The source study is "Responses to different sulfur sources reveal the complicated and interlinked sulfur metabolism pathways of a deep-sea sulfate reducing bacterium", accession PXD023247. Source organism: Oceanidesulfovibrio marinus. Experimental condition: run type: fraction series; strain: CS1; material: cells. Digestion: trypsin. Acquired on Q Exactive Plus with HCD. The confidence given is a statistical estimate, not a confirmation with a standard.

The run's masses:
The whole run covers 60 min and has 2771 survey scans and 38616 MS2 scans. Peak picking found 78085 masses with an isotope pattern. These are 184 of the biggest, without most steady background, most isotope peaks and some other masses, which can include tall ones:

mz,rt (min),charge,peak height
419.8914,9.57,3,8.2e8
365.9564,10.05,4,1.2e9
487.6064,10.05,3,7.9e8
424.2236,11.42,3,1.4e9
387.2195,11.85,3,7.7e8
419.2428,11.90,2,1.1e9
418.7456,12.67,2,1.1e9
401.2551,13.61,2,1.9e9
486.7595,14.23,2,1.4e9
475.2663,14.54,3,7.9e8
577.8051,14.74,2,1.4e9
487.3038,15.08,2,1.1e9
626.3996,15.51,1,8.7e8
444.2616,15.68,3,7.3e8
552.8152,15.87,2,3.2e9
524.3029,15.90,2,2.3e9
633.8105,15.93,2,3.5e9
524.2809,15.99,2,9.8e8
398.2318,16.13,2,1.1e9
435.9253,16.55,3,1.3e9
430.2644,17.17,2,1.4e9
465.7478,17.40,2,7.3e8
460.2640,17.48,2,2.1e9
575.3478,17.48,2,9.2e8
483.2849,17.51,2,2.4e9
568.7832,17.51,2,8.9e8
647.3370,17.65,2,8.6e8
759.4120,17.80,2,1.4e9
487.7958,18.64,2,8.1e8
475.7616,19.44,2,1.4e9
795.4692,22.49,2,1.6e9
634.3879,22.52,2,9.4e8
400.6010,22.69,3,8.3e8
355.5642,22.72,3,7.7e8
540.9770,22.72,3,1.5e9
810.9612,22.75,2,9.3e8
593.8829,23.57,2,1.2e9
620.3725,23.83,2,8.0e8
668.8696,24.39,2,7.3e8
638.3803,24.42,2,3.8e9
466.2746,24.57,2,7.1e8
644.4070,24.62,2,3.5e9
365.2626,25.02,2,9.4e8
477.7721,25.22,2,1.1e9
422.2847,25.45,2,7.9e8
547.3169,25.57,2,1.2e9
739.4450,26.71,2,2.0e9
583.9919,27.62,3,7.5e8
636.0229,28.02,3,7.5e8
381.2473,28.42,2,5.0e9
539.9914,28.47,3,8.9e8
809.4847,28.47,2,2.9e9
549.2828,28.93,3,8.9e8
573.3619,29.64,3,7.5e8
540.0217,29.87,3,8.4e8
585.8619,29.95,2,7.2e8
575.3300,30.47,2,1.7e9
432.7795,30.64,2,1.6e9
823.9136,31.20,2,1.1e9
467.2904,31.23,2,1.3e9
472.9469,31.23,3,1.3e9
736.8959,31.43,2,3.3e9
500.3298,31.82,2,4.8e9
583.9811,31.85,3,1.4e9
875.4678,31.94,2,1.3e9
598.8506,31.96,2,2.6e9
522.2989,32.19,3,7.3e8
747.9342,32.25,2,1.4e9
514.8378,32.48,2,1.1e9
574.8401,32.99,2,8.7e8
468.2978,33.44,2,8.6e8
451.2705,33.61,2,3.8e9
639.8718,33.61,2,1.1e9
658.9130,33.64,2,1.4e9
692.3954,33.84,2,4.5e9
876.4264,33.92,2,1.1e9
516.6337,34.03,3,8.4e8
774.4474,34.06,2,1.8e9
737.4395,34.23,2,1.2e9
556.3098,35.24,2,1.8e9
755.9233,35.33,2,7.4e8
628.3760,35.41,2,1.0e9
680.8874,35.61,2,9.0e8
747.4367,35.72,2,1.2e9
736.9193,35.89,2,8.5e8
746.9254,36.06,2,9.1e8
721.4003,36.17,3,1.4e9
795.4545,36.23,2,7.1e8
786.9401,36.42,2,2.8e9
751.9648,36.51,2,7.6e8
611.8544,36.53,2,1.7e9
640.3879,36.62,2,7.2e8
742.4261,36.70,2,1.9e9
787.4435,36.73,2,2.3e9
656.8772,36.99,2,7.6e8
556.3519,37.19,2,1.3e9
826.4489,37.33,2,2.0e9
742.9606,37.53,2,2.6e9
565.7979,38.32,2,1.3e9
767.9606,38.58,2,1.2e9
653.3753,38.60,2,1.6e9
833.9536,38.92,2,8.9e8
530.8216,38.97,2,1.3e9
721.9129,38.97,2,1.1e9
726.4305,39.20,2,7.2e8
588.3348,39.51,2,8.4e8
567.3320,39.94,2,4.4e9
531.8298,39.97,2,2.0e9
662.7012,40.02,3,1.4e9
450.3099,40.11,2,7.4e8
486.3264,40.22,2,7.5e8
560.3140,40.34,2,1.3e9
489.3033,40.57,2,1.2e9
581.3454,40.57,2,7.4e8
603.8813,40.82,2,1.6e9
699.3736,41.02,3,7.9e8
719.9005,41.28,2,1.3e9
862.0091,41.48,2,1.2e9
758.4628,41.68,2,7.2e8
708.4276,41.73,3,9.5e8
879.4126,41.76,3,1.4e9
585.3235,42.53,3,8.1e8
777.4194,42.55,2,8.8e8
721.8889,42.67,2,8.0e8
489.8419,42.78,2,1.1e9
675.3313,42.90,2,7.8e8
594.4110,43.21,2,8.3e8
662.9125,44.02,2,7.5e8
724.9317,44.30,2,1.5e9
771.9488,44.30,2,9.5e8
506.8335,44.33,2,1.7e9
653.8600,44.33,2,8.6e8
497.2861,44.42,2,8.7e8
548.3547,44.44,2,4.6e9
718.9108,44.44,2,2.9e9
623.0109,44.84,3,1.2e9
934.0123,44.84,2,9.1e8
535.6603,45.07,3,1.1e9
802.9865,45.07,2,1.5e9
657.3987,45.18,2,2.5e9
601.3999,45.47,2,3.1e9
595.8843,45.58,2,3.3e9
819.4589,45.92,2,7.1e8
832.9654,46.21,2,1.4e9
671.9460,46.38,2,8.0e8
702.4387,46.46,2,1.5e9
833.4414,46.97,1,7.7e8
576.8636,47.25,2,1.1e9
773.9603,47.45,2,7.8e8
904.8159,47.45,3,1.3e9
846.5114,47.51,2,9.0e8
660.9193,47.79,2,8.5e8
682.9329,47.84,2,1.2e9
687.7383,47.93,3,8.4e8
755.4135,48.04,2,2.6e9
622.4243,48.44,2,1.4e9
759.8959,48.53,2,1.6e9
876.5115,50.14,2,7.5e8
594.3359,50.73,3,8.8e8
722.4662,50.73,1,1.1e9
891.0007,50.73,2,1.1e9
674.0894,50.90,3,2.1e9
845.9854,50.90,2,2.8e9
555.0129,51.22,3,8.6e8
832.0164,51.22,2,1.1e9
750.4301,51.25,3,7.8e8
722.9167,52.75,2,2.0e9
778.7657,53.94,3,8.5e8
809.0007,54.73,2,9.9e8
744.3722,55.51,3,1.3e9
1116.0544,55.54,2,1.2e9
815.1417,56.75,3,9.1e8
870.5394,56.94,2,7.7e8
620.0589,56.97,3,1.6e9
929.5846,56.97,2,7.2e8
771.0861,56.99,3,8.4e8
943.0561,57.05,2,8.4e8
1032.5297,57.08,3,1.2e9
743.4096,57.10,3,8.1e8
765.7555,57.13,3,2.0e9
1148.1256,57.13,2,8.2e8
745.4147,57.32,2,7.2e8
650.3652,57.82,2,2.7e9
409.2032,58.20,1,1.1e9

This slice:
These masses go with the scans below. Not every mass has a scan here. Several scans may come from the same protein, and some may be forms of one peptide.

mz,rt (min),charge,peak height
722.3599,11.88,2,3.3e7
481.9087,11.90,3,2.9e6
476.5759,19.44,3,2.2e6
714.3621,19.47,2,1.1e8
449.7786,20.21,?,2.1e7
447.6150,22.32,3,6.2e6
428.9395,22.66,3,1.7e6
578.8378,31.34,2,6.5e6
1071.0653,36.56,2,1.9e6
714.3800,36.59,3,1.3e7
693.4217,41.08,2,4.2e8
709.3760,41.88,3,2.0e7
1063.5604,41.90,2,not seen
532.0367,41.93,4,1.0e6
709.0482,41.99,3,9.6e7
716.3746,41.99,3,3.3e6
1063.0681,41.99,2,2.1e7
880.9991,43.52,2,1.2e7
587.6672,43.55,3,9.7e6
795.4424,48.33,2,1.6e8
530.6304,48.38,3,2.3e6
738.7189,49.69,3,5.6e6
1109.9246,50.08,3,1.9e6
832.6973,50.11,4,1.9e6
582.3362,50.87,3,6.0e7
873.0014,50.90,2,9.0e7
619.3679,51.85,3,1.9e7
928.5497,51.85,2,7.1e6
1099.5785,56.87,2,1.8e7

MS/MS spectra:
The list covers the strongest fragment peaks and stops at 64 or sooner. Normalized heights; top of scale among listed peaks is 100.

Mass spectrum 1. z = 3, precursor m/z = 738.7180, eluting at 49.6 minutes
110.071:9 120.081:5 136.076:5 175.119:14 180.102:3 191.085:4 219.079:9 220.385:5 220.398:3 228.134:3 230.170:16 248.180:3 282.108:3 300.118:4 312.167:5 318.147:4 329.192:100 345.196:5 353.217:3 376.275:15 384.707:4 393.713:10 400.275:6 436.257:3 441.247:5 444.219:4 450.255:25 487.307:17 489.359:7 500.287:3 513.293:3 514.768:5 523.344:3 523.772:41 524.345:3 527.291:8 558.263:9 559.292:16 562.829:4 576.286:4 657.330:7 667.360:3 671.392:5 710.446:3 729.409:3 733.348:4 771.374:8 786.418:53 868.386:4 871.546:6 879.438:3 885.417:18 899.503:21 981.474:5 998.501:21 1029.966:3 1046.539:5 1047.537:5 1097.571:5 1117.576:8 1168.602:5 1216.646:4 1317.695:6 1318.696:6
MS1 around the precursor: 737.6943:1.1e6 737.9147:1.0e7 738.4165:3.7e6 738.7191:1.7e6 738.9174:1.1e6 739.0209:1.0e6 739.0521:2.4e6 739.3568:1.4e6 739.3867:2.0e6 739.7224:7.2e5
Likeliest peptide: [TMT6plex]-GISPSDIM[Oxidation]AVLNNVNDPGR (very strong)
Identified fragments:
y1+ 175.119
y3+ 329.192
y4+ 444.219
y5+ 558.263
y6+ 657.330
y7+ 771.374
y8+ 885.417
y9+ 998.501
y10+ 1097.571
y11+ 1168.602
b2+ 400.275
b3+ 487.307
b5+ 671.392
b6+ 786.418
b7+ 899.503
b8+ 1046.539
b9+ 1117.576
b10+ 1216.646
y3-NH3+ 312.167
y8-NH3+ 868.386
y9-NH3+ 981.474
int(M[Oxidation]A-CO) 191.085
int(M[Oxidation]A) 219.079
int(LN) 228.134
int(PSD-H2O) 282.108
int(PSD) 300.118
int(M[Oxidation]AV) 318.147
int(VLNN) 441.247
cleaved tag 230.170
b8+ iso1 1047.537

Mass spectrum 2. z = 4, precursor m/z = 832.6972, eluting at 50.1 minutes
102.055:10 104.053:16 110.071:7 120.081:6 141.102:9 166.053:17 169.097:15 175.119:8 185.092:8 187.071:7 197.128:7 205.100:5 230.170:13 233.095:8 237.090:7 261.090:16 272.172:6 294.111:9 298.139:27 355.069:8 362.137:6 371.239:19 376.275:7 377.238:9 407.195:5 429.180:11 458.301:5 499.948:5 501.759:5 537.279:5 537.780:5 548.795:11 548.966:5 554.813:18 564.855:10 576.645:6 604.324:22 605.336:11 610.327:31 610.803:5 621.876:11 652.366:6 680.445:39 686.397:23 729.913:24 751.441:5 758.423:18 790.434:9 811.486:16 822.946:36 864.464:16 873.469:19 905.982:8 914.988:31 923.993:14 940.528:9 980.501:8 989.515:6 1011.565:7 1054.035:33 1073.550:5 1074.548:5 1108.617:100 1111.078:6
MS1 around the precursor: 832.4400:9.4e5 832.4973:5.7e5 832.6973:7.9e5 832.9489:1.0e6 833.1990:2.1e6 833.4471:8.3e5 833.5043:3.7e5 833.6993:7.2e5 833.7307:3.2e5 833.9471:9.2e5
Likeliest peptide: [TMT6plex]-K[TMT6plex]VEEALNESGETTMEIPAEMPVLPVR (very strong)
Identified fragments:
y1+ 175.119
y3+ 371.239
y6+ 680.445
y7+ 811.486
y8+ 940.528
y9+ 1011.565
y10+ 1108.617
y10++ 554.813
b6++ 564.855
b7++ 621.876
b8++ 686.397
b9++ 729.913
b10++ 758.423
b11++ 822.946
b12++ 873.469
b13++ 923.993
b14++ 989.515
b15++ 1054.035
b12-H2O++ 864.464
b13-H2O++ 914.988
b14-H2O++ 980.501
int(PA-CO) 141.102
int(PA) 169.097
int(GE) 187.071
int(PV) 197.128
int(TM-CO) 205.100
int(TM) 233.095
int(ME) 261.090
int(PAE) 298.139
int(TME) 362.137
int(PAEM) 429.180
imm E 102.055
imm M 104.053
cleaved tag 230.170

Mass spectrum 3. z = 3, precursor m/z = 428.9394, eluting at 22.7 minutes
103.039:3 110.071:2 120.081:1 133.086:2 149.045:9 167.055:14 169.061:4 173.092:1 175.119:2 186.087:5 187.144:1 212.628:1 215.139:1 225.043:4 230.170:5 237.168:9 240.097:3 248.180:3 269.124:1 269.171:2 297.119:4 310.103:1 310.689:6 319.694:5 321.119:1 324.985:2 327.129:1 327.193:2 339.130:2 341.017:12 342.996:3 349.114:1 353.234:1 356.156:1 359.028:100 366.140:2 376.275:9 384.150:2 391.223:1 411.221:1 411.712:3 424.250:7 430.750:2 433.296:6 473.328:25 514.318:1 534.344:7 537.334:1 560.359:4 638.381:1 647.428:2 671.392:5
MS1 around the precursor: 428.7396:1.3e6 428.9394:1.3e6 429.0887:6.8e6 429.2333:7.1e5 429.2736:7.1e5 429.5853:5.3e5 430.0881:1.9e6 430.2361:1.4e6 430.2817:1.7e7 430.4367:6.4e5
Likeliest peptide: [TMT6plex]-GHLTLTGK[TMT6plex] (very strong)
Identified fragments:
y1+ 376.275
y2+ 433.296
y3+ 534.344
y4+ 647.428
b2+ 424.250
b2++ 212.628
b3+ 537.334
b3++ 269.171
b4+ 638.381
b4++ 319.694
b4-H2O++ 310.689
imm H 110.071
cleaved tag 230.170

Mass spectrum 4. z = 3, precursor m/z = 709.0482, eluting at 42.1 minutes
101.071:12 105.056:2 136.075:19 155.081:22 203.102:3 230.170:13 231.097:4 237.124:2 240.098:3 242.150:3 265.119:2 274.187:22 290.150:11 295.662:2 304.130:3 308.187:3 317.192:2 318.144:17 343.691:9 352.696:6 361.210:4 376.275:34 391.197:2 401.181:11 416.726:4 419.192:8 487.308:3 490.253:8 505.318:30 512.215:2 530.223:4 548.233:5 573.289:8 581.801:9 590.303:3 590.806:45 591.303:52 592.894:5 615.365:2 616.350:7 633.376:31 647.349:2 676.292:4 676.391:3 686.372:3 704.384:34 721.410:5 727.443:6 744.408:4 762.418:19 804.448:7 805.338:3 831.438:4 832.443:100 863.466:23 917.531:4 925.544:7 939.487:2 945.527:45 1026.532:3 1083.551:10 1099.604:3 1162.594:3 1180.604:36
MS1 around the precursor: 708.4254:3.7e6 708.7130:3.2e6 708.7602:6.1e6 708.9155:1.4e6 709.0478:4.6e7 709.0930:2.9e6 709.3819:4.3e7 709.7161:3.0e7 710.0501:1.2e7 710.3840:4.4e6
Likeliest peptide: [TMT6plex]-METIQIPGYTEQEK[TMT6plex] (very strong)
Identified fragments:
y1+ 376.275
y2+ 505.318
y3+ 633.376
y3++ 317.192
y4+ 762.418
y5+ 863.466
y6+ 1026.532
y7+ 1083.551
y8+ 1180.604
y8++ 590.806
y9++ 647.349
b1+ 361.210
b2+ 490.253
b3+ 591.303
b4+ 704.384
b5+ 832.443
b6+ 945.527
b8+ 1099.604
y2-H2O+ 487.308
y3-H2O+ 615.365
y3-NH3+ 616.350
y3-H2O++ 308.187
y4-H2O+ 744.408
y8-H2O+ 1162.594
y8-H2O++ 581.801
b3-H2O+ 573.289
b4-H2O+ 686.372
a4+ 676.391
a5+ 804.448
a6+ 917.531
int(PG) 155.081
int(ET-CO) 203.102
int(ET) 231.097
int(YT-CO) 237.124
int(IQ) 242.150
int(YT) 265.119
int(PGY) 318.144
int(PGYT) 419.192
int(PGYTE) 548.233
int(PGYTEQ) 676.292
imm Q 101.071
imm Y 136.075
cleaved tag 230.170

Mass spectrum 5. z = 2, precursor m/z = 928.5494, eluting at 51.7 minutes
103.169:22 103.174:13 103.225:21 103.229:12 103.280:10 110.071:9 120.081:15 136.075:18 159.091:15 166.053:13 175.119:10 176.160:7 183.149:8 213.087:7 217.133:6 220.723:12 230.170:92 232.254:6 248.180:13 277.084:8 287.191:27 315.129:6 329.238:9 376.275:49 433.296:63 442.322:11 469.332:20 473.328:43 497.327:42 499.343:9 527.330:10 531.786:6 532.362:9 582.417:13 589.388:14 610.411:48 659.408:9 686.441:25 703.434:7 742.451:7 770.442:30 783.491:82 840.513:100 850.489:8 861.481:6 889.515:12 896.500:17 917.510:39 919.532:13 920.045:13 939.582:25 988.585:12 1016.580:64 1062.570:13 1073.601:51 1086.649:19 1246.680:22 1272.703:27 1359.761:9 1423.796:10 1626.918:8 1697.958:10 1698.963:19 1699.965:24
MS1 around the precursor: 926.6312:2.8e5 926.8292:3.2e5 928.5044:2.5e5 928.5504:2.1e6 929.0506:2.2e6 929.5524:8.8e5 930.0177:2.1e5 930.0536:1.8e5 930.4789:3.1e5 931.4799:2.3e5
Likeliest peptide: [TMT6plex]-GPILC[Carbamidomethyl]FVGPPGVGK[TMT6plex] (very strong)
Identified fragments:
y1+ 376.275
y2+ 433.296
y3+ 532.362
y4+ 589.388
y5+ 686.441
y6+ 783.491
y7+ 840.513
y8+ 939.582
y9+ 1086.649
y10+ 1246.680
y11+ 1359.761
b1+ 287.191
b3+ 497.327
b4+ 610.411
b5+ 770.442
b6+ 917.510
b7+ 1016.580
b8+ 1073.601
b12+ 1423.796
a3+ 469.332
a4+ 582.417
a5+ 742.451
a6+ 889.515
a7+ 988.585
prec-H2O++ 919.532
imm F 120.081
cleaved tag 230.170

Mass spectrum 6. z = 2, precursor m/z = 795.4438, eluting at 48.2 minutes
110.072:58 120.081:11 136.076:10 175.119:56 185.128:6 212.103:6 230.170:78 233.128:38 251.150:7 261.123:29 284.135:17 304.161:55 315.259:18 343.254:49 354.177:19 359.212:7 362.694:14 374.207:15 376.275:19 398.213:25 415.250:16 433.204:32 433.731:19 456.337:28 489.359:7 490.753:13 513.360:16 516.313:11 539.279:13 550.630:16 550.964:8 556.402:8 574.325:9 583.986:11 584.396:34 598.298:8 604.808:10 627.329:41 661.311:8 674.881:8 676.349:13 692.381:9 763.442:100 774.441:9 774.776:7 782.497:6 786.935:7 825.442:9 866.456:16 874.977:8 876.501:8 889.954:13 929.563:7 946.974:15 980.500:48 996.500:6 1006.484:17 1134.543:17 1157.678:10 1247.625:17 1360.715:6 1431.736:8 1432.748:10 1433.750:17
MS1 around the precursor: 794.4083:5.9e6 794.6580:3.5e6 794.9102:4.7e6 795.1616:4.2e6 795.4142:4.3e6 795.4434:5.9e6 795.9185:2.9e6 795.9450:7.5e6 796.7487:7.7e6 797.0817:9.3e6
Likeliest peptide: [TMT6plex]-LLGAPTFLDEER (very strong)
Identified fragments:
y1+ 175.119
y2+ 304.161
y3+ 433.204
y5+ 661.311
y8+ 1006.484
y10+ 1134.543
y11+ 1247.625
b1+ 343.254
b2+ 456.337
b3+ 513.360
b4+ 584.396
b6+ 782.497
b7+ 929.563
b9+ 1157.678
a1+ 315.259
a4+ 556.402
imm F 120.081
cleaved tag 230.170

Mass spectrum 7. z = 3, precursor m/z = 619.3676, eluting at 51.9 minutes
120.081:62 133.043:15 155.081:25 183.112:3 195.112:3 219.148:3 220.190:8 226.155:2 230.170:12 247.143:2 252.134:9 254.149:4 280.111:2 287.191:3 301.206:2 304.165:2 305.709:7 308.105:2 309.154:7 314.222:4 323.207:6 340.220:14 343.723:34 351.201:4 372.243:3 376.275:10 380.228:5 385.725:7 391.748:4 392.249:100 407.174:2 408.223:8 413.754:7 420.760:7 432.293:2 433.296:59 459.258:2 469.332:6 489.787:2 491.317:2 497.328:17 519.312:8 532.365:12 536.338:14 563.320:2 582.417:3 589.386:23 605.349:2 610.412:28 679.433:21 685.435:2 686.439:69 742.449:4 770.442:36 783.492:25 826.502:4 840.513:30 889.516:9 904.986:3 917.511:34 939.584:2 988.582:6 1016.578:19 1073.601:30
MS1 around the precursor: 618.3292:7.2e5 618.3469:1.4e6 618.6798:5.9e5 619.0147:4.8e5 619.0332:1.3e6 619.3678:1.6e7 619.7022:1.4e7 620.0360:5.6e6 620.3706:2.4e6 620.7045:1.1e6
The same neutral mass as scan 5, in a different charge state and at about the same time. Recurring here: scan 5's y1+, y2+, y3+, y4+, y5+, y6+, y7+ and y8+.
Likeliest peptide: [TMT6plex]-GPILC[Carbamidomethyl]FVGPPGVGK[TMT6plex] (very strong)
Identified fragments:
y1+ 376.275
y2+ 433.296
y3+ 532.365
y4+ 589.386
y5+ 686.439
y5++ 343.723
y6+ 783.492
y6++ 392.249
y7+ 840.513
y7++ 420.760
y8+ 939.584
b1+ 287.191
b3+ 497.328
b4+ 610.412
b5+ 770.442
b6+ 917.511
b7+ 1016.578
b8+ 1073.601
a3+ 469.332
a4+ 582.417
a5+ 742.449
a6+ 889.516
a7+ 988.582
int(GP) 155.081
int(PP) 195.112
int(FV-CO) 219.148
int(FV) 247.143
int(GPP) 252.134
int(VGP) 254.149
int(C[Carbamidomethyl]F-CO) 280.111
int(FVG) 304.165
int(C[Carbamidomethyl]F) 308.105
int(GPPG) 309.154
int(VGPP) 351.201
int(C[Carbamidomethyl]FV) 407.174
int(PPGVG) 408.223
imm F 120.081
imm C(cam) 133.043
cleaved tag 230.170

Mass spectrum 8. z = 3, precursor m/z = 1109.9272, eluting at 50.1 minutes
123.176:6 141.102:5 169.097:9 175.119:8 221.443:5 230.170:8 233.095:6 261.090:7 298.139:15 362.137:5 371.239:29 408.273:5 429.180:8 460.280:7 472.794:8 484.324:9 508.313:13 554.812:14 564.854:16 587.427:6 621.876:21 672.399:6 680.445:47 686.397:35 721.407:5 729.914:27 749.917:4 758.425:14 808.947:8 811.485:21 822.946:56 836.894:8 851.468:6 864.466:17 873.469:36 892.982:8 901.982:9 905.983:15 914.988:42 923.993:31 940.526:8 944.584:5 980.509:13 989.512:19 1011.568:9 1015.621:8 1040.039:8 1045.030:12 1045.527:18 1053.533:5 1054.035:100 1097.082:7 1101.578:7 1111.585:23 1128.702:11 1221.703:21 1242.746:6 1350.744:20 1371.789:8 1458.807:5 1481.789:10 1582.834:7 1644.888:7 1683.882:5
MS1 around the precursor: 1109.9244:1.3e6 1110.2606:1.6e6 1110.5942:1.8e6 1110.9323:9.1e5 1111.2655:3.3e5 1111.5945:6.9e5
Same neutral mass as scan 2, at another charge and at about the same time. Shared peaks include scan 2's b15++, y1+, y3+, y6+, y7+, y8+, y9+ and y10++.
Likeliest peptide: [TMT6plex]-K[TMT6plex]VEEALNESGETTMEIPAEMPVLPVR (very strong)
Identified fragments:
y1+ 175.119
y3+ 371.239
y4+ 484.324
y6+ 680.445
y7+ 811.485
y8+ 940.526
y9+ 1011.568
y10++ 554.812
y11+ 1221.703
y12+ 1350.744
y13+ 1481.789
y14+ 1582.834
y15+ 1683.882
b1+ 587.427
b3++ 408.273
b4+ 944.584
b4++ 472.794
b5+ 1015.621
b5++ 508.313
b6+ 1128.702
b6++ 564.854
b7+ 1242.746
b7++ 621.876
b8+ 1371.789
b8++ 686.397
b9+ 1458.807
b9++ 729.914
b10++ 758.425
b11+ 1644.888
b11++ 822.946
b12++ 873.469
b13++ 923.993
b14++ 989.512
b15++ 1054.035
b9-NH3++ 721.407
b10-NH3++ 749.917
b12-H2O++ 864.466
b13-H2O++ 914.988
b14-H2O++ 980.509
b15-H2O++ 1045.030
b15-NH3++ 1045.527
b16-H2O++ 1101.578
int(PA-CO) 141.102
int(PA) 169.097
int(TM) 233.095
int(ME) 261.090
int(PAE) 298.139
int(TME) 362.137
int(PAEM) 429.180
cleaved tag 230.170

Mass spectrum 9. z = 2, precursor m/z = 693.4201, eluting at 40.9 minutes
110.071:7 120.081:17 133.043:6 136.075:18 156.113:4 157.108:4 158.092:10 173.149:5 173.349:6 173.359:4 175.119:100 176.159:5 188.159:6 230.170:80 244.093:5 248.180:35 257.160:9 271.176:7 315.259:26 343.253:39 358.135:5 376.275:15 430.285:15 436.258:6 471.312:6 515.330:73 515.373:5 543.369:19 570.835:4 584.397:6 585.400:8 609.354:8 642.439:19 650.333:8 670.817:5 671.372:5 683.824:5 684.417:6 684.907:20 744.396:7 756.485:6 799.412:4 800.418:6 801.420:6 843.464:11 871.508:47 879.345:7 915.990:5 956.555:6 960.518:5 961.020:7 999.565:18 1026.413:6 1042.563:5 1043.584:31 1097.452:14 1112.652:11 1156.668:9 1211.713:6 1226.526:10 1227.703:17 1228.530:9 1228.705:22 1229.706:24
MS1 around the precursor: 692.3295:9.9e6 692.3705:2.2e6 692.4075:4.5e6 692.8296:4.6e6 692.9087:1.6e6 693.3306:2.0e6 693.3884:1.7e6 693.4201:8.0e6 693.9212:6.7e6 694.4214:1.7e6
Likeliest peptide: [TMT6plex]-LSLVNDQLVR (very strong)
Identified fragments:
y1+ 175.119
y4+ 515.330
y6+ 744.396
y7+ 843.464
y8+ 956.555
y9+ 1043.584
b1+ 343.253
b2+ 430.285
b3+ 543.369
b4+ 642.439
b5+ 756.485
b6+ 871.508
b7+ 999.565
b8+ 1112.652
b9+ 1211.713
y1-H2O+ 157.108
y1-NH3+ 158.092
y2-NH3+ 257.160
a1+ 315.259
a3+ 515.373
prec-H2O++ 684.417
prec-NH3++ 684.907
int(DQ) 244.093
int(NDQ) 358.135
cleaved tag 230.170

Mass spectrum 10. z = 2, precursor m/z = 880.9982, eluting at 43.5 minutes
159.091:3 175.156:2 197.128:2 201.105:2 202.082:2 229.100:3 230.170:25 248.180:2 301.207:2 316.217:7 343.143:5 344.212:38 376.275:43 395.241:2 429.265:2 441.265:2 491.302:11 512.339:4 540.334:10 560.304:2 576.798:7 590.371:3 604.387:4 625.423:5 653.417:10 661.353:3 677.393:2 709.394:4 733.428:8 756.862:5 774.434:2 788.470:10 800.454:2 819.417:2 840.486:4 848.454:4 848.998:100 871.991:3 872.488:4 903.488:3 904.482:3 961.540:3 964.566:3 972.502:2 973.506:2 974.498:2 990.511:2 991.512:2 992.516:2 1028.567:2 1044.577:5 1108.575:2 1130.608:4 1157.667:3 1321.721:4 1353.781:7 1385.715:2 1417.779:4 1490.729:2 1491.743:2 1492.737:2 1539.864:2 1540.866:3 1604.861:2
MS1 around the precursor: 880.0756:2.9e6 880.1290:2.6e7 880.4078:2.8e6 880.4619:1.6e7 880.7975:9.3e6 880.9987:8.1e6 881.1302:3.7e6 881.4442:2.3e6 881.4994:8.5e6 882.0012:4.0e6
Likeliest peptide: [TMT6plex]-NPVIM[Oxidation]LDEIDK[TMT6plex] (very strong)
Identified fragments:
y1+ 376.275
y2+ 491.302
y3+ 604.387
y4+ 733.428
y5+ 848.454
y6+ 961.540
y7+ 1108.575
y10+ 1417.779
y10++ 709.394
b1+ 344.212
b2+ 441.265
b3+ 540.334
b4+ 653.417
b5+ 800.454
b7+ 1028.567
b10+ 1385.715
y7-CH4SO+ 1044.577
y8-CH4SO+ 1157.667
y10-CH4SO+ 1353.781
y10-CH4SO++ 677.393
b7-CH4SO+ 964.566
b10-CH4SO+ 1321.721
a1+ 316.217
a3+ 512.339
a4+ 625.423
prec-CH4SO++ 848.998
prec-H2O++ 871.991
prec-NH3++ 872.488
cleaved tag 230.170

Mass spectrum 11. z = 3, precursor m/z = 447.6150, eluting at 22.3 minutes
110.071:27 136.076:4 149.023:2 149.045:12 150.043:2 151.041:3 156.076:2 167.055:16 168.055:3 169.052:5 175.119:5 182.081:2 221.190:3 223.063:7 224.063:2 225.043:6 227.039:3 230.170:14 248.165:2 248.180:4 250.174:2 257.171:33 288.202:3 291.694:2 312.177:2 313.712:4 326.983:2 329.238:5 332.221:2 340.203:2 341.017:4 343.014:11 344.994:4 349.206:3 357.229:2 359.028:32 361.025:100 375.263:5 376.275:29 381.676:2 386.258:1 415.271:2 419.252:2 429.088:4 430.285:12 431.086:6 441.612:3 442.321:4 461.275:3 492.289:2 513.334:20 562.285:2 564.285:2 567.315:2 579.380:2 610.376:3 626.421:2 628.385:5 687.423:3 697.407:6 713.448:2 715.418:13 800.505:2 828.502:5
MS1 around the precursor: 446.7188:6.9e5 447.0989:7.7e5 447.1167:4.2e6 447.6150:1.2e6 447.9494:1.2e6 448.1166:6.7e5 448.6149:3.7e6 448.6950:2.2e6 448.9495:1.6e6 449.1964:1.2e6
Likeliest peptide: [TMT6plex]-VTPTSLHK[TMT6plex] (very strong)
Identified fragments:
y1+ 376.275
y2+ 513.334
y2++ 257.171
y3+ 626.421
y3++ 313.712
y4+ 713.448
y4++ 357.229
b1+ 329.238
b2+ 430.285
b4+ 628.385
b5+ 715.418
b6+ 828.502
b4-H2O+ 610.376
b5-H2O+ 697.407
a5+ 687.423
a6+ 800.505
prec-H2O+++ 441.612
imm H 110.071
cleaved tag 230.170

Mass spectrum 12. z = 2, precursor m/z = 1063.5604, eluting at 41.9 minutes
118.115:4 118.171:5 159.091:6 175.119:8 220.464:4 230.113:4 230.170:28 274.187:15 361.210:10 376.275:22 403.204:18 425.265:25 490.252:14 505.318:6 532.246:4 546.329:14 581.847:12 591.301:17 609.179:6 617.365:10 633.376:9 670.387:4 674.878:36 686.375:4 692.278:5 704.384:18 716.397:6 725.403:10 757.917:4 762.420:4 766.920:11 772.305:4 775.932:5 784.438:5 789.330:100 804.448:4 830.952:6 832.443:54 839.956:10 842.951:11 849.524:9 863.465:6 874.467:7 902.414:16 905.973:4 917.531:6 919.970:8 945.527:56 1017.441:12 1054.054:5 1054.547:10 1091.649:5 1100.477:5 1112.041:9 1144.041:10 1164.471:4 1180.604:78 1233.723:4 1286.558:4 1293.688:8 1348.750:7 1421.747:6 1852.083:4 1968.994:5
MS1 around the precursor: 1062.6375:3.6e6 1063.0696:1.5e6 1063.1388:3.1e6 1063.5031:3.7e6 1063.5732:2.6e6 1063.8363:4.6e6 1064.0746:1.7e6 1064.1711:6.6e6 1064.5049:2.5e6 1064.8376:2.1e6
Likeliest peptide: [TMT6plex]-METIQIPGYTEQEK[TMT6plex] with an M+1 precursor (strong)
Identified fragments:
y1+ 376.275
y2+ 505.318
y3+ 633.376
y4+ 762.420
y5+ 863.465
y8+ 1180.604
y9+ 1293.688
y10+ 1421.747
b1+ 361.210
b2+ 490.252
b3+ 591.301
b4+ 704.384
b5+ 832.443
b6+ 945.527
b4-H2O+ 686.375
a5+ 804.448
a6+ 917.531
prec-H2O++ 1054.054
prec-NH3++ 1054.547
cleaved tag 230.170

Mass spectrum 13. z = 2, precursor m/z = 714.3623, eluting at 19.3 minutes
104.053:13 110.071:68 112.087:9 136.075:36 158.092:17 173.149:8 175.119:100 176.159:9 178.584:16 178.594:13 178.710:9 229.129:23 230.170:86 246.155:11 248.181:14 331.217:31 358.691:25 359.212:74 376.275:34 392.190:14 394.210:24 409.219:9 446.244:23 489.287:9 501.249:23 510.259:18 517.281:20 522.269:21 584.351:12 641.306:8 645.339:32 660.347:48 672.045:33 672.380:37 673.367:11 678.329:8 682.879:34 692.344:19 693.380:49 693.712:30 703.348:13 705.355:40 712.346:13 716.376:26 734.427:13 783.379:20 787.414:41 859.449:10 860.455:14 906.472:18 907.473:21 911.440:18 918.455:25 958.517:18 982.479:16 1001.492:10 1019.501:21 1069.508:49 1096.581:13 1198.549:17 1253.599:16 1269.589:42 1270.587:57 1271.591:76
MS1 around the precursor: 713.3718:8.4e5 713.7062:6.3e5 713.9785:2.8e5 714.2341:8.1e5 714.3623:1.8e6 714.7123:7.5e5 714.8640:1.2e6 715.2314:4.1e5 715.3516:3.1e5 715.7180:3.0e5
Likeliest peptide: [TMT6plex]-ESAQAAMTYAR (very strong)
Identified fragments:
y1+ 175.119
y2+ 246.155
y3+ 409.219
y5+ 641.306
y6+ 712.346
y7+ 783.379
y7++ 392.190
y8+ 911.440
y9+ 982.479
y10+ 1069.508
b1+ 359.212
b2+ 446.244
b3+ 517.281
b4+ 645.339
b5+ 716.376
b6+ 787.414
b7+ 918.455
b8+ 1019.501
b10+ 1253.599
y1-NH3+ 158.092
y2-NH3+ 229.129
b8-H2O+ 1001.492
a1+ 331.217
a3+ 489.287
prec-H2O++ 705.355
imm M 104.053
imm R-NH3 112.087
imm Y 136.075
cleaved tag 230.170

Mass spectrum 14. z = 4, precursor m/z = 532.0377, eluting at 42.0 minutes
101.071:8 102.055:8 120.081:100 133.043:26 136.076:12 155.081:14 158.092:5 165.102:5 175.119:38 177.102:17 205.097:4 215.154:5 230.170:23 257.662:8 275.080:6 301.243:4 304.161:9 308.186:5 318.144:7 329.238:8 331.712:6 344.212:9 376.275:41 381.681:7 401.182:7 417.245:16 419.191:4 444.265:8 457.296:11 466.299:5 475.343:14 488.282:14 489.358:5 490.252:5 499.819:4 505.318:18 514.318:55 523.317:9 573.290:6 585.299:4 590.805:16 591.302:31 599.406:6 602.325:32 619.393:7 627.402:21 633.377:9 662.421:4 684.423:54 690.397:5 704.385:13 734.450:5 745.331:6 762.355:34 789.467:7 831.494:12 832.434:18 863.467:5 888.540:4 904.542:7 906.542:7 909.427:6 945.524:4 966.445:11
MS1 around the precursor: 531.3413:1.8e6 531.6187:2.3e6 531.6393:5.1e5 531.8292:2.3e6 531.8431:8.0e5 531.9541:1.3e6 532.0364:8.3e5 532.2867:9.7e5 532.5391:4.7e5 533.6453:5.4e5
Same neutral mass as scan 4, at another charge and at about the same time. Shared peaks include that scan's b3+, b4+, b6+, y1+, y2+, y3+, y5+ and y8++.
Likeliest peptide: [TMT6plex]-METIQIPGYTEQEK[TMT6plex] (very strong)
Identified fragments:
y1+ 376.275
y2+ 505.318
y3+ 633.377
y5+ 863.467
y8++ 590.805
b2+ 490.252
b3+ 591.302
b4+ 704.385
b6+ 945.524
y3-H2O++ 308.186
b3-H2O+ 573.290
int(PGY) 318.144
int(PGYT) 419.191
imm Q 101.071
imm E 102.055
imm Y 136.076
cleaved tag 230.170
Likely co-fragmented peptide: [TMT6plex]-VDVFVVR (2+), giving y1+ 175.119, b2+ 444.265, y5+ 619.393, b4+ 690.397, b5+ 789.467, b6+ 888.540

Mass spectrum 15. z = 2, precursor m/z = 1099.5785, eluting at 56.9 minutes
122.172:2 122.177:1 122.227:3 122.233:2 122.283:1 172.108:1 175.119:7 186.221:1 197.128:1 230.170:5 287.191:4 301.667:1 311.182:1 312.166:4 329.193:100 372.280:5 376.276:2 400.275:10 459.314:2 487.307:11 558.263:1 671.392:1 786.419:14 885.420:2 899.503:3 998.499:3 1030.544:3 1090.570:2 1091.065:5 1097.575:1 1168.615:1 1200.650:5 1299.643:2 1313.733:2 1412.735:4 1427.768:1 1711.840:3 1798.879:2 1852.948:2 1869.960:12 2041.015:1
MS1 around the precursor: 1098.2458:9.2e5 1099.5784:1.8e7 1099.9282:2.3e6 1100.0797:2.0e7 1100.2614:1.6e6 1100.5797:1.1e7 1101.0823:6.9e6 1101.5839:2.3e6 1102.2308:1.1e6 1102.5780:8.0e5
Relative to scan 1, this peptide measures about 15.99 Da lighter. Recurring here: scan 1's b7+, y1+, y3+, y5+, y8+, y9+, y10+ and y11+. Shifted by that mass: that scan's b8+ to 1030.544, b10+ to 1200.650.
Likeliest peptide: [TMT6plex]-GISPSDIMAVLNNVNDPGR (very strong)
Identified fragments:
y1+ 175.119
y3+ 329.193
y5+ 558.263
y8+ 885.420
y9+ 998.499
y10+ 1097.575
y11+ 1168.615
y12+ 1299.643
y13+ 1412.735
y16+ 1711.840
y17+ 1798.879
b1+ 287.191
b2+ 400.275
b3+ 487.307
b5+ 671.392
b6+ 786.419
b7+ 899.503
b8+ 1030.544
b10+ 1200.650
b11+ 1313.733
b12+ 1427.768
b16+ 1869.960
y3-H2O+ 311.182
y3-NH3+ 312.166
a2+ 372.280
a3+ 459.314
prec-H2O++ 1090.570
prec-NH3++ 1091.065
cleaved tag 230.170

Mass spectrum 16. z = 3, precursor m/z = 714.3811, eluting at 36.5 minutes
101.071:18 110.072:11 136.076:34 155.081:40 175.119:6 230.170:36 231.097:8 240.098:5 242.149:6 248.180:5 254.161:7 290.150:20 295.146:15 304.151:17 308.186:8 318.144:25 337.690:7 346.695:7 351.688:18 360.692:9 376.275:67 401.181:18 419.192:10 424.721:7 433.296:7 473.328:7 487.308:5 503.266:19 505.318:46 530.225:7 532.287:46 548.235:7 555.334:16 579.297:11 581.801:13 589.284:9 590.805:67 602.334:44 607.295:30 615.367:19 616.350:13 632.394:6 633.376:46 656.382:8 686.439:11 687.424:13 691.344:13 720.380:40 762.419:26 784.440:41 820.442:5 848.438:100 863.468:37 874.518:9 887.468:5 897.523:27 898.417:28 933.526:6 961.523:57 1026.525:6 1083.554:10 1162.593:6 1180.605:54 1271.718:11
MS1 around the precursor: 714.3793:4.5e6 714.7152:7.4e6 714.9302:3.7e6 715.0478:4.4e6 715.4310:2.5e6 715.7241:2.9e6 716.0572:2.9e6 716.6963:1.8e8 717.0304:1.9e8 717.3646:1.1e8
Compared with scan 4, the neutral mass is about 16.00 Da heavier. Recurring here: that scan's y2+, y3+, y4+, y5+, y6+, y7+, y8+ and y8++. Moved by the same mass: that scan's b3+ to 607.295, b4+ to 720.380, b5+ to 848.438, b6+ to 961.523.
Likeliest peptide: [TMT6plex]-M[Oxidation]ETIQIPGYTEQEK[TMT6plex] (very strong)
Identified fragments:
y1+ 376.275
y2+ 505.318
y3+ 633.376
y4+ 762.419
y5+ 863.468
y6+ 1026.525
y7+ 1083.554
y8+ 1180.605
y8++ 590.805
b3+ 607.295
b4+ 720.380
b5+ 848.438
b6+ 961.523
y2-H2O+ 487.308
y3-H2O+ 615.367
y3-NH3+ 616.350
y3-H2O++ 308.186
y8-H2O+ 1162.593
y8-H2O++ 581.801
b3-H2O+ 589.284
b4-CH4SO+ 656.382
b5-CH4SO+ 784.440
b6-CH4SO+ 897.523
a3+ 579.297
a5+ 820.442
a6+ 933.526
int(PG) 155.081
int(ET) 231.097
int(IQ) 242.149
int(PGY) 318.144
int(PGYT) 419.192
int(PGYTE) 548.235
imm Q 101.071
imm Y 136.076
cleaved tag 230.170

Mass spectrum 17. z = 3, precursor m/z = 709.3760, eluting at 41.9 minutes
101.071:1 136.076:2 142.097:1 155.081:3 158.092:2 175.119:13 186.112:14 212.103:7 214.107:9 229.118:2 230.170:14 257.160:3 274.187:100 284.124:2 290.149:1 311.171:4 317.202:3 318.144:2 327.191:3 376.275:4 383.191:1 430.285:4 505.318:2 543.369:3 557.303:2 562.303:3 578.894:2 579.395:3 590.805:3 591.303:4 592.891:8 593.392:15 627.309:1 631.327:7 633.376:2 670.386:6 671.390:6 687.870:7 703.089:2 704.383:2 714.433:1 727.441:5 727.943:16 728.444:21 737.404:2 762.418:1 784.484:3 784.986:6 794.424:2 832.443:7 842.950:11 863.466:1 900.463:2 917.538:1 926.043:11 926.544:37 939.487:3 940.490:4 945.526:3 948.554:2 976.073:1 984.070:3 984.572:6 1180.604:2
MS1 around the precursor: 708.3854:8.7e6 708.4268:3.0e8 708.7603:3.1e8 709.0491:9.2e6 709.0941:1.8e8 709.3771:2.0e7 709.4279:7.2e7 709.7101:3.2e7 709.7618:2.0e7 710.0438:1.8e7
Likeliest peptide: [TMT6plex]-METIQIPGYTEQEK[TMT6plex] with an M+1 precursor (strong)
Identified fragments:
y1+ 376.275
y2+ 505.318
y3+ 633.376
y4+ 762.418
y5+ 863.466
y8+ 1180.604
y8++ 590.805
b3+ 591.303
b4+ 704.383
b5+ 832.443
b6+ 945.526
a6+ 917.538
imm Q 101.071
imm Y 136.076
cleaved tag 230.170

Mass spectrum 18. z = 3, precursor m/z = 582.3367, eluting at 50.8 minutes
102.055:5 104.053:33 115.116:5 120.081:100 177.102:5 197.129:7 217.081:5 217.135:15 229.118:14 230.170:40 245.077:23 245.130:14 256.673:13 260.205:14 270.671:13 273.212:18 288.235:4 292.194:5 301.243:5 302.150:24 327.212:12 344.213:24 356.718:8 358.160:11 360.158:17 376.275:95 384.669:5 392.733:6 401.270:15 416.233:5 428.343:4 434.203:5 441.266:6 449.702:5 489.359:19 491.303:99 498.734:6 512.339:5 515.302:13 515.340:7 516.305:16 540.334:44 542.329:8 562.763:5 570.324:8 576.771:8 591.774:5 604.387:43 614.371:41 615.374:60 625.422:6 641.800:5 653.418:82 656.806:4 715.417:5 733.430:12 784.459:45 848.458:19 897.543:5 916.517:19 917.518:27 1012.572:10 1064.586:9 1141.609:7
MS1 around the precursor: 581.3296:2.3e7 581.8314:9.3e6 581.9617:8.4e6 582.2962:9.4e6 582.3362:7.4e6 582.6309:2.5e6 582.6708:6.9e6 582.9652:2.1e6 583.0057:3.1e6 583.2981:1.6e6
Relative to scan 10, this peptide measures about 15.99 Da lighter. Shared peaks include that scan's b2+, b3+, b4+, y1+, y2+, y3+, y4+ and y5+. Shifted by that mass: that scan's b5+ to 784.459, b7+ to 1012.572.
Likeliest peptide: [TMT6plex]-NPVIMLDEIDK[TMT6plex] (very strong)
Identified fragments:
y1+ 376.275
y2+ 491.303
y3+ 604.387
y4+ 733.430
y5+ 848.458
b1+ 344.213
b2+ 441.266
b3+ 540.334
b4+ 653.418
b5+ 784.459
b6+ 897.543
b7+ 1012.572
b8+ 1141.609
y4-H2O+ 715.417
a3+ 512.339
a4+ 625.422
int(PV) 197.129
int(DE-CO) 217.081
int(IM-CO) 217.135
int(LD) 229.118
int(DE) 245.077
int(IM) 245.130
int(LDE) 358.160
int(MLD) 360.158
imm E 102.055
imm M 104.053
cleaved tag 230.170

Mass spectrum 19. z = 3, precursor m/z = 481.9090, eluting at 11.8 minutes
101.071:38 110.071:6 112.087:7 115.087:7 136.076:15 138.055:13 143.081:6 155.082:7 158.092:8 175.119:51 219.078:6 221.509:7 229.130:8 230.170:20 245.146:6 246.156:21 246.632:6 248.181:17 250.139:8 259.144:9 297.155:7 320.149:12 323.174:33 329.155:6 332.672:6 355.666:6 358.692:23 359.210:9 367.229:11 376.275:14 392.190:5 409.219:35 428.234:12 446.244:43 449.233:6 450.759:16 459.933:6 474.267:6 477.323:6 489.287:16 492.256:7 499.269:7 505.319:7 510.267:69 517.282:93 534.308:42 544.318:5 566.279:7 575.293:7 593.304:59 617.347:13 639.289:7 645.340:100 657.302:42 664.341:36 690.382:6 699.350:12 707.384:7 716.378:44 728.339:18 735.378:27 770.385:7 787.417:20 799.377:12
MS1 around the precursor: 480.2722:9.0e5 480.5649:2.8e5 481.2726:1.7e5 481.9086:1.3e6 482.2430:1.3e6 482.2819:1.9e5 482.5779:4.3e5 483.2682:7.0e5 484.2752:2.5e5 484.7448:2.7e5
Compared with scan 13, this peptide measures about 16.00 Da heavier. Recurring here: scan 13's b2+, b3+, b4+, b5+, b6+, y1+, y2+ and y3+. Moved by the same mass: scan 13's y5+ to 657.302, y6+ to 728.339, y7+ to 799.377.
Likeliest peptide: [TMT6plex]-ESAQAAM[Oxidation]TYAR (very strong)
Identified fragments:
y1+ 175.119
y2+ 246.156
y3+ 409.219
y4+ 510.267
y5+ 657.302
y5++ 329.155
y6+ 728.339
y7+ 799.377
b1+ 359.210
b2+ 446.244
b3+ 517.282
b4+ 645.340
b5+ 716.378
b6+ 787.417
y1-NH3+ 158.092
y2-NH3+ 229.130
y3-NH3+ 392.190
y4-H2O+ 492.256
y4-H2O++ 246.632
y5-CH4SO+ 593.304
y5-H2O+ 639.289
y5-CH4SO++ 297.155
y5-H2O++ 320.149
y6-CH4SO+ 664.341
y6-H2O++ 355.666
y7-CH4SO+ 735.378
b2-H2O+ 428.234
b3-H2O+ 499.269
b5-NH3+ 699.350
b6-NH3+ 770.385
a3+ 489.287
a4+ 617.347
int(AA-CO) 115.087
int(AA) 143.081
int(AM[Oxidation]) 219.078
imm Q 101.071
imm R-NH3 112.087
imm Y 136.076
cleaved tag 230.170

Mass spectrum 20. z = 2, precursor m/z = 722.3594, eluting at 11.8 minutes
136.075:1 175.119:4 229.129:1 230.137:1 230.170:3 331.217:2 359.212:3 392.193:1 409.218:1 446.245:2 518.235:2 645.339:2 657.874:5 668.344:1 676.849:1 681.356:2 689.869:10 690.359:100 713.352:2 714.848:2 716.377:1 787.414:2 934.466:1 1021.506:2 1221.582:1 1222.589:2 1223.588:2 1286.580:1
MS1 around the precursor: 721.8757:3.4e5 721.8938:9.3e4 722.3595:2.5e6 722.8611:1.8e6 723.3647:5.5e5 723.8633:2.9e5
The same neutral mass as scan 19, in a different charge state and at about the same time. Shared peaks include scan 19's b1+, b2+, b4+, b5+, b6+, y1+ and y3+.
Likeliest peptide: [TMT6plex]-ESAQAAM[Oxidation]TYAR (strong)
Identified fragments:
y1+ 175.119
y3+ 409.218
b1+ 359.212
b2+ 446.245
b4+ 645.339
b5+ 716.377
b6+ 787.414
y2-NH3+ 229.129
y3-NH3+ 392.193
y10-CH4SO+ 1021.506
a1+ 331.217
prec-CH4SO++ 690.359
prec-H2O++ 713.352
imm Y 136.075
cleaved tag 230.170

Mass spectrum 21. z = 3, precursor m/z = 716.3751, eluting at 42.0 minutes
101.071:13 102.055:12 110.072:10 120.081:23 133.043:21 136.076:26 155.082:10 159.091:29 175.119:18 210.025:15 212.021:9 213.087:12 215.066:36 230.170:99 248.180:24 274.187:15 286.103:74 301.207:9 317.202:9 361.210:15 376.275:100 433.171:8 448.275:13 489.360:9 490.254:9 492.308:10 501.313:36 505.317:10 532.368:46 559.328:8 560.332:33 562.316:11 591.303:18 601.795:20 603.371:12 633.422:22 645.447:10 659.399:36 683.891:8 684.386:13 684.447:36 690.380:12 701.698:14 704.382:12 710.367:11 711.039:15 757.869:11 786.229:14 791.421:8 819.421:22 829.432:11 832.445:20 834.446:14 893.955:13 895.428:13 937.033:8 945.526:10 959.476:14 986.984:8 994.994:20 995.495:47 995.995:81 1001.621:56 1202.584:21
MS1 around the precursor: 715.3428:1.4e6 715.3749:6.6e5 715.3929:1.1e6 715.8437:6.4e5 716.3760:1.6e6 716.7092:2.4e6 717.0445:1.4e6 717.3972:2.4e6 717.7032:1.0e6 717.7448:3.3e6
Relative to scan 4, this peptide measures about 21.98 Da heavier. Recurring here: that scan's b1+, b2+, b3+, b4+, b5+, b6+, y1+ and y2+. Shifted by that mass, divided by the ion's charge: scan 4's y8+ to 1202.584, y8++ to 601.795.
Likeliest peptide: [TMT6plex]-METIQIPGYTEQEK[TMT6plex], carrying a sodium ion in place of a proton (+21.982 Da) at an undetermined site (strong)
Identified fragments:
y1+ 376.275
y2+ 505.317
y8+ 1202.584
y8++ 601.795
y12++ 829.432
y13++ 893.955
b1+ 361.210
b2+ 490.254
b3+ 591.303
b4+ 704.382
b5+ 832.445
b6+ 945.526
prec-H2O+++ 710.367
imm Q 101.071
imm E 102.055
imm Y 136.076
cleaved tag 230.170

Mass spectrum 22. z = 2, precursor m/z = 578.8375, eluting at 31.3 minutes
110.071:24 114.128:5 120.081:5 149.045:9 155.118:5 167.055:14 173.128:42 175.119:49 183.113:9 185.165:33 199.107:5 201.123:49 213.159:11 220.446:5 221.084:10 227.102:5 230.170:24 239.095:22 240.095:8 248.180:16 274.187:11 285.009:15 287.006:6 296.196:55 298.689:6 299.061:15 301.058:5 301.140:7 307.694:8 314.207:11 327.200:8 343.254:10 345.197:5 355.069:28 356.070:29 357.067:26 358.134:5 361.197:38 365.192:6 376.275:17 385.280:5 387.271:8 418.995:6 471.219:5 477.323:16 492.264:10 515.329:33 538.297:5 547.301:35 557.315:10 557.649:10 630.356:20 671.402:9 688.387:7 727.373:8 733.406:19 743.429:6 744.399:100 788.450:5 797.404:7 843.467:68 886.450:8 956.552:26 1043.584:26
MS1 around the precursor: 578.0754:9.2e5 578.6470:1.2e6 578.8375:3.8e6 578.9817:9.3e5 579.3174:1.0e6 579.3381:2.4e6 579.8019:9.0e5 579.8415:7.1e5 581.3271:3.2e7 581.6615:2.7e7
Against scan 9, the neutral mass is about 229.17 Da lighter. Shared peaks include scan 9's y1+, y4+, y6+, y7+, y8+ and y9+. Moved by the same mass: scan 9's b2+ to 201.123, b3+ to 314.207.
Likeliest peptide: LSLVNDQLVR (very strong)
Identified fragments:
y1+ 175.119
y2+ 274.187
y3+ 387.271
y4+ 515.329
y5+ 630.356
y6+ 744.399
y7+ 843.467
y8+ 956.552
y9+ 1043.584
b2+ 201.123
b3+ 314.207
y6-NH3+ 727.373
b2-H2O+ 183.113
b3-H2O+ 296.196
a2+ 173.128
int(LV-CO) 185.165
int(LV) 213.159
int(LVN) 327.200
int(NDQ) 358.134
int(NDQL) 471.219

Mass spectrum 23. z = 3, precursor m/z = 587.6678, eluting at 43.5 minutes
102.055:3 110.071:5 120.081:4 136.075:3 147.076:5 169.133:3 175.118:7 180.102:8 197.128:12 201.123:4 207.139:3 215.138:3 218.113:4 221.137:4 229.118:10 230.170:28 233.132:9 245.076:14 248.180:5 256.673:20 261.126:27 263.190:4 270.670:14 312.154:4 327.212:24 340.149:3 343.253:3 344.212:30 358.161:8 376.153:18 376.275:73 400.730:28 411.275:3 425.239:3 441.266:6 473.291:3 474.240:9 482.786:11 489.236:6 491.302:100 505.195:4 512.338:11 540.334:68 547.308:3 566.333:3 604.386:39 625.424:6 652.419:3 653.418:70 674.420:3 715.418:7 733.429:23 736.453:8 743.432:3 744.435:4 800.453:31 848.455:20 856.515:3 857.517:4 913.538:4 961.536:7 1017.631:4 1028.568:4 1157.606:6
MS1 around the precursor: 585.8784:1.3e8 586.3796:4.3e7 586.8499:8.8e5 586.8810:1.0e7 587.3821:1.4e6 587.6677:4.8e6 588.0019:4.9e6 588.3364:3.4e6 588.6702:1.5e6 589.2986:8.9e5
Same neutral mass as scan 10, at another charge and at about the same time. Recurring here: that scan's b5+, b7+, y1+, y2+, y3+, y4+, y5+ and y6+.
Likeliest peptide: [TMT6plex]-NPVIM[Oxidation]LDEIDK[TMT6plex] (very strong)
Identified fragments:
y1+ 376.275
y2+ 491.302
y3+ 604.386
y4+ 733.429
y5+ 848.455
y6+ 961.536
b1+ 344.212
b2+ 441.266
b3+ 540.334
b4+ 653.418
b5+ 800.453
b6+ 913.538
b7+ 1028.568
b8+ 1157.606
y2-H2O+ 473.291
y4-H2O+ 715.418
b5-CH4SO+ 736.453
a3+ 512.338
a4+ 625.424
prec-CH4SO+++ 566.333
int(PV-CO) 169.133
int(PV) 197.128
int(LD-CO) 201.123
int(LD) 229.118
int(IM[Oxidation]-CO) 233.132
int(DE) 245.076
int(IM[Oxidation]) 261.126
int(LDE-H2O) 340.149
int(LDE) 358.161
int(M[Oxidation]LD) 376.153
int(IM[Oxidation]LD) 489.236
int(M[Oxidation]LDE) 505.195
imm E 102.055
cleaved tag 230.170

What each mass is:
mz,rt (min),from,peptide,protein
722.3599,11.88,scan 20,[TMT6plex]-ESAQAAM[Oxidation]TYAR,lon
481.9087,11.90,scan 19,[TMT6plex]-ESAQAAM[Oxidation]TYAR,lon
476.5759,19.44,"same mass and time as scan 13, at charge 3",[TMT6plex]-ESAQAAMTYAR,lon
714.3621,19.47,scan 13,[TMT6plex]-ESAQAAMTYAR,lon
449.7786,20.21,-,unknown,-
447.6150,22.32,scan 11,[TMT6plex]-VTPTSLHK[TMT6plex],lon
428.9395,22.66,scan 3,[TMT6plex]-GHLTLTGK[TMT6plex],lon
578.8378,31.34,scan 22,LSLVNDQLVR,lon
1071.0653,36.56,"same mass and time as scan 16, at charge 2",[TMT6plex]-M[Oxidation]ETIQIPGYTEQEK[TMT6plex],lon
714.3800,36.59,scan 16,[TMT6plex]-M[Oxidation]ETIQIPGYTEQEK[TMT6plex],lon
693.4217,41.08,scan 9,[TMT6plex]-LSLVNDQLVR,lon
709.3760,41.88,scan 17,[TMT6plex]-METIQIPGYTEQEK[TMT6plex] with an M+1 precursor,lon
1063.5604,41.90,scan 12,[TMT6plex]-METIQIPGYTEQEK[TMT6plex] with an M+1 precursor,lon
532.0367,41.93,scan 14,[TMT6plex]-METIQIPGYTEQEK[TMT6plex],lon
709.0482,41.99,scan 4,[TMT6plex]-METIQIPGYTEQEK[TMT6plex],lon
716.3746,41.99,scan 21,[TMT6plex]-METIQIPGYTEQEK[TMT6plex] with a sodium ion in place of a proton (+21.982 Da); the site is not settled,lon
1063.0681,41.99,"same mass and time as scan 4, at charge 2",[TMT6plex]-METIQIPGYTEQEK[TMT6plex],lon
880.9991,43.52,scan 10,[TMT6plex]-NPVIM[Oxidation]LDEIDK[TMT6plex],lon
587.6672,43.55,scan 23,[TMT6plex]-NPVIM[Oxidation]LDEIDK[TMT6plex],lon
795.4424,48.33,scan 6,[TMT6plex]-LLGAPTFLDEER,lon
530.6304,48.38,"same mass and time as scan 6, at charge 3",[TMT6plex]-LLGAPTFLDEER,lon
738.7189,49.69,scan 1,[TMT6plex]-GISPSDIM[Oxidation]AVLNNVNDPGR,lon
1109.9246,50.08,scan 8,[TMT6plex]-K[TMT6plex]VEEALNESGETTMEIPAEMPVLPVR,lon
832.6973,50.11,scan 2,[TMT6plex]-K[TMT6plex]VEEALNESGETTMEIPAEMPVLPVR,lon
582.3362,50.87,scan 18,[TMT6plex]-NPVIMLDEIDK[TMT6plex],lon
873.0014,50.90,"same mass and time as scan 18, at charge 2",[TMT6plex]-NPVIMLDEIDK[TMT6plex],lon
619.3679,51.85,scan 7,[TMT6plex]-GPILC[Carbamidomethyl]FVGPPGVGK[TMT6plex],lon
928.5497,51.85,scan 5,[TMT6plex]-GPILC[Carbamidomethyl]FVGPPGVGK[TMT6plex],lon
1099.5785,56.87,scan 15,[TMT6plex]-GISPSDIMAVLNNVNDPGR,lon

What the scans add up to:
- Scans 1, 2, 3, 4, 5, 6, 7, 8, 9, 10, 11, 12, 13, 14, 15, 16, 17, 18, 19, 20, 21, 22 and 23: 10 peptides of Lon protease (lon, A0A6P1ZFG2). These scans cover residues 21-46, 177-195, 224-233, 380-393, 448-458, 517-530, 601-620, 653-660 and 667-677 of its 808 residues.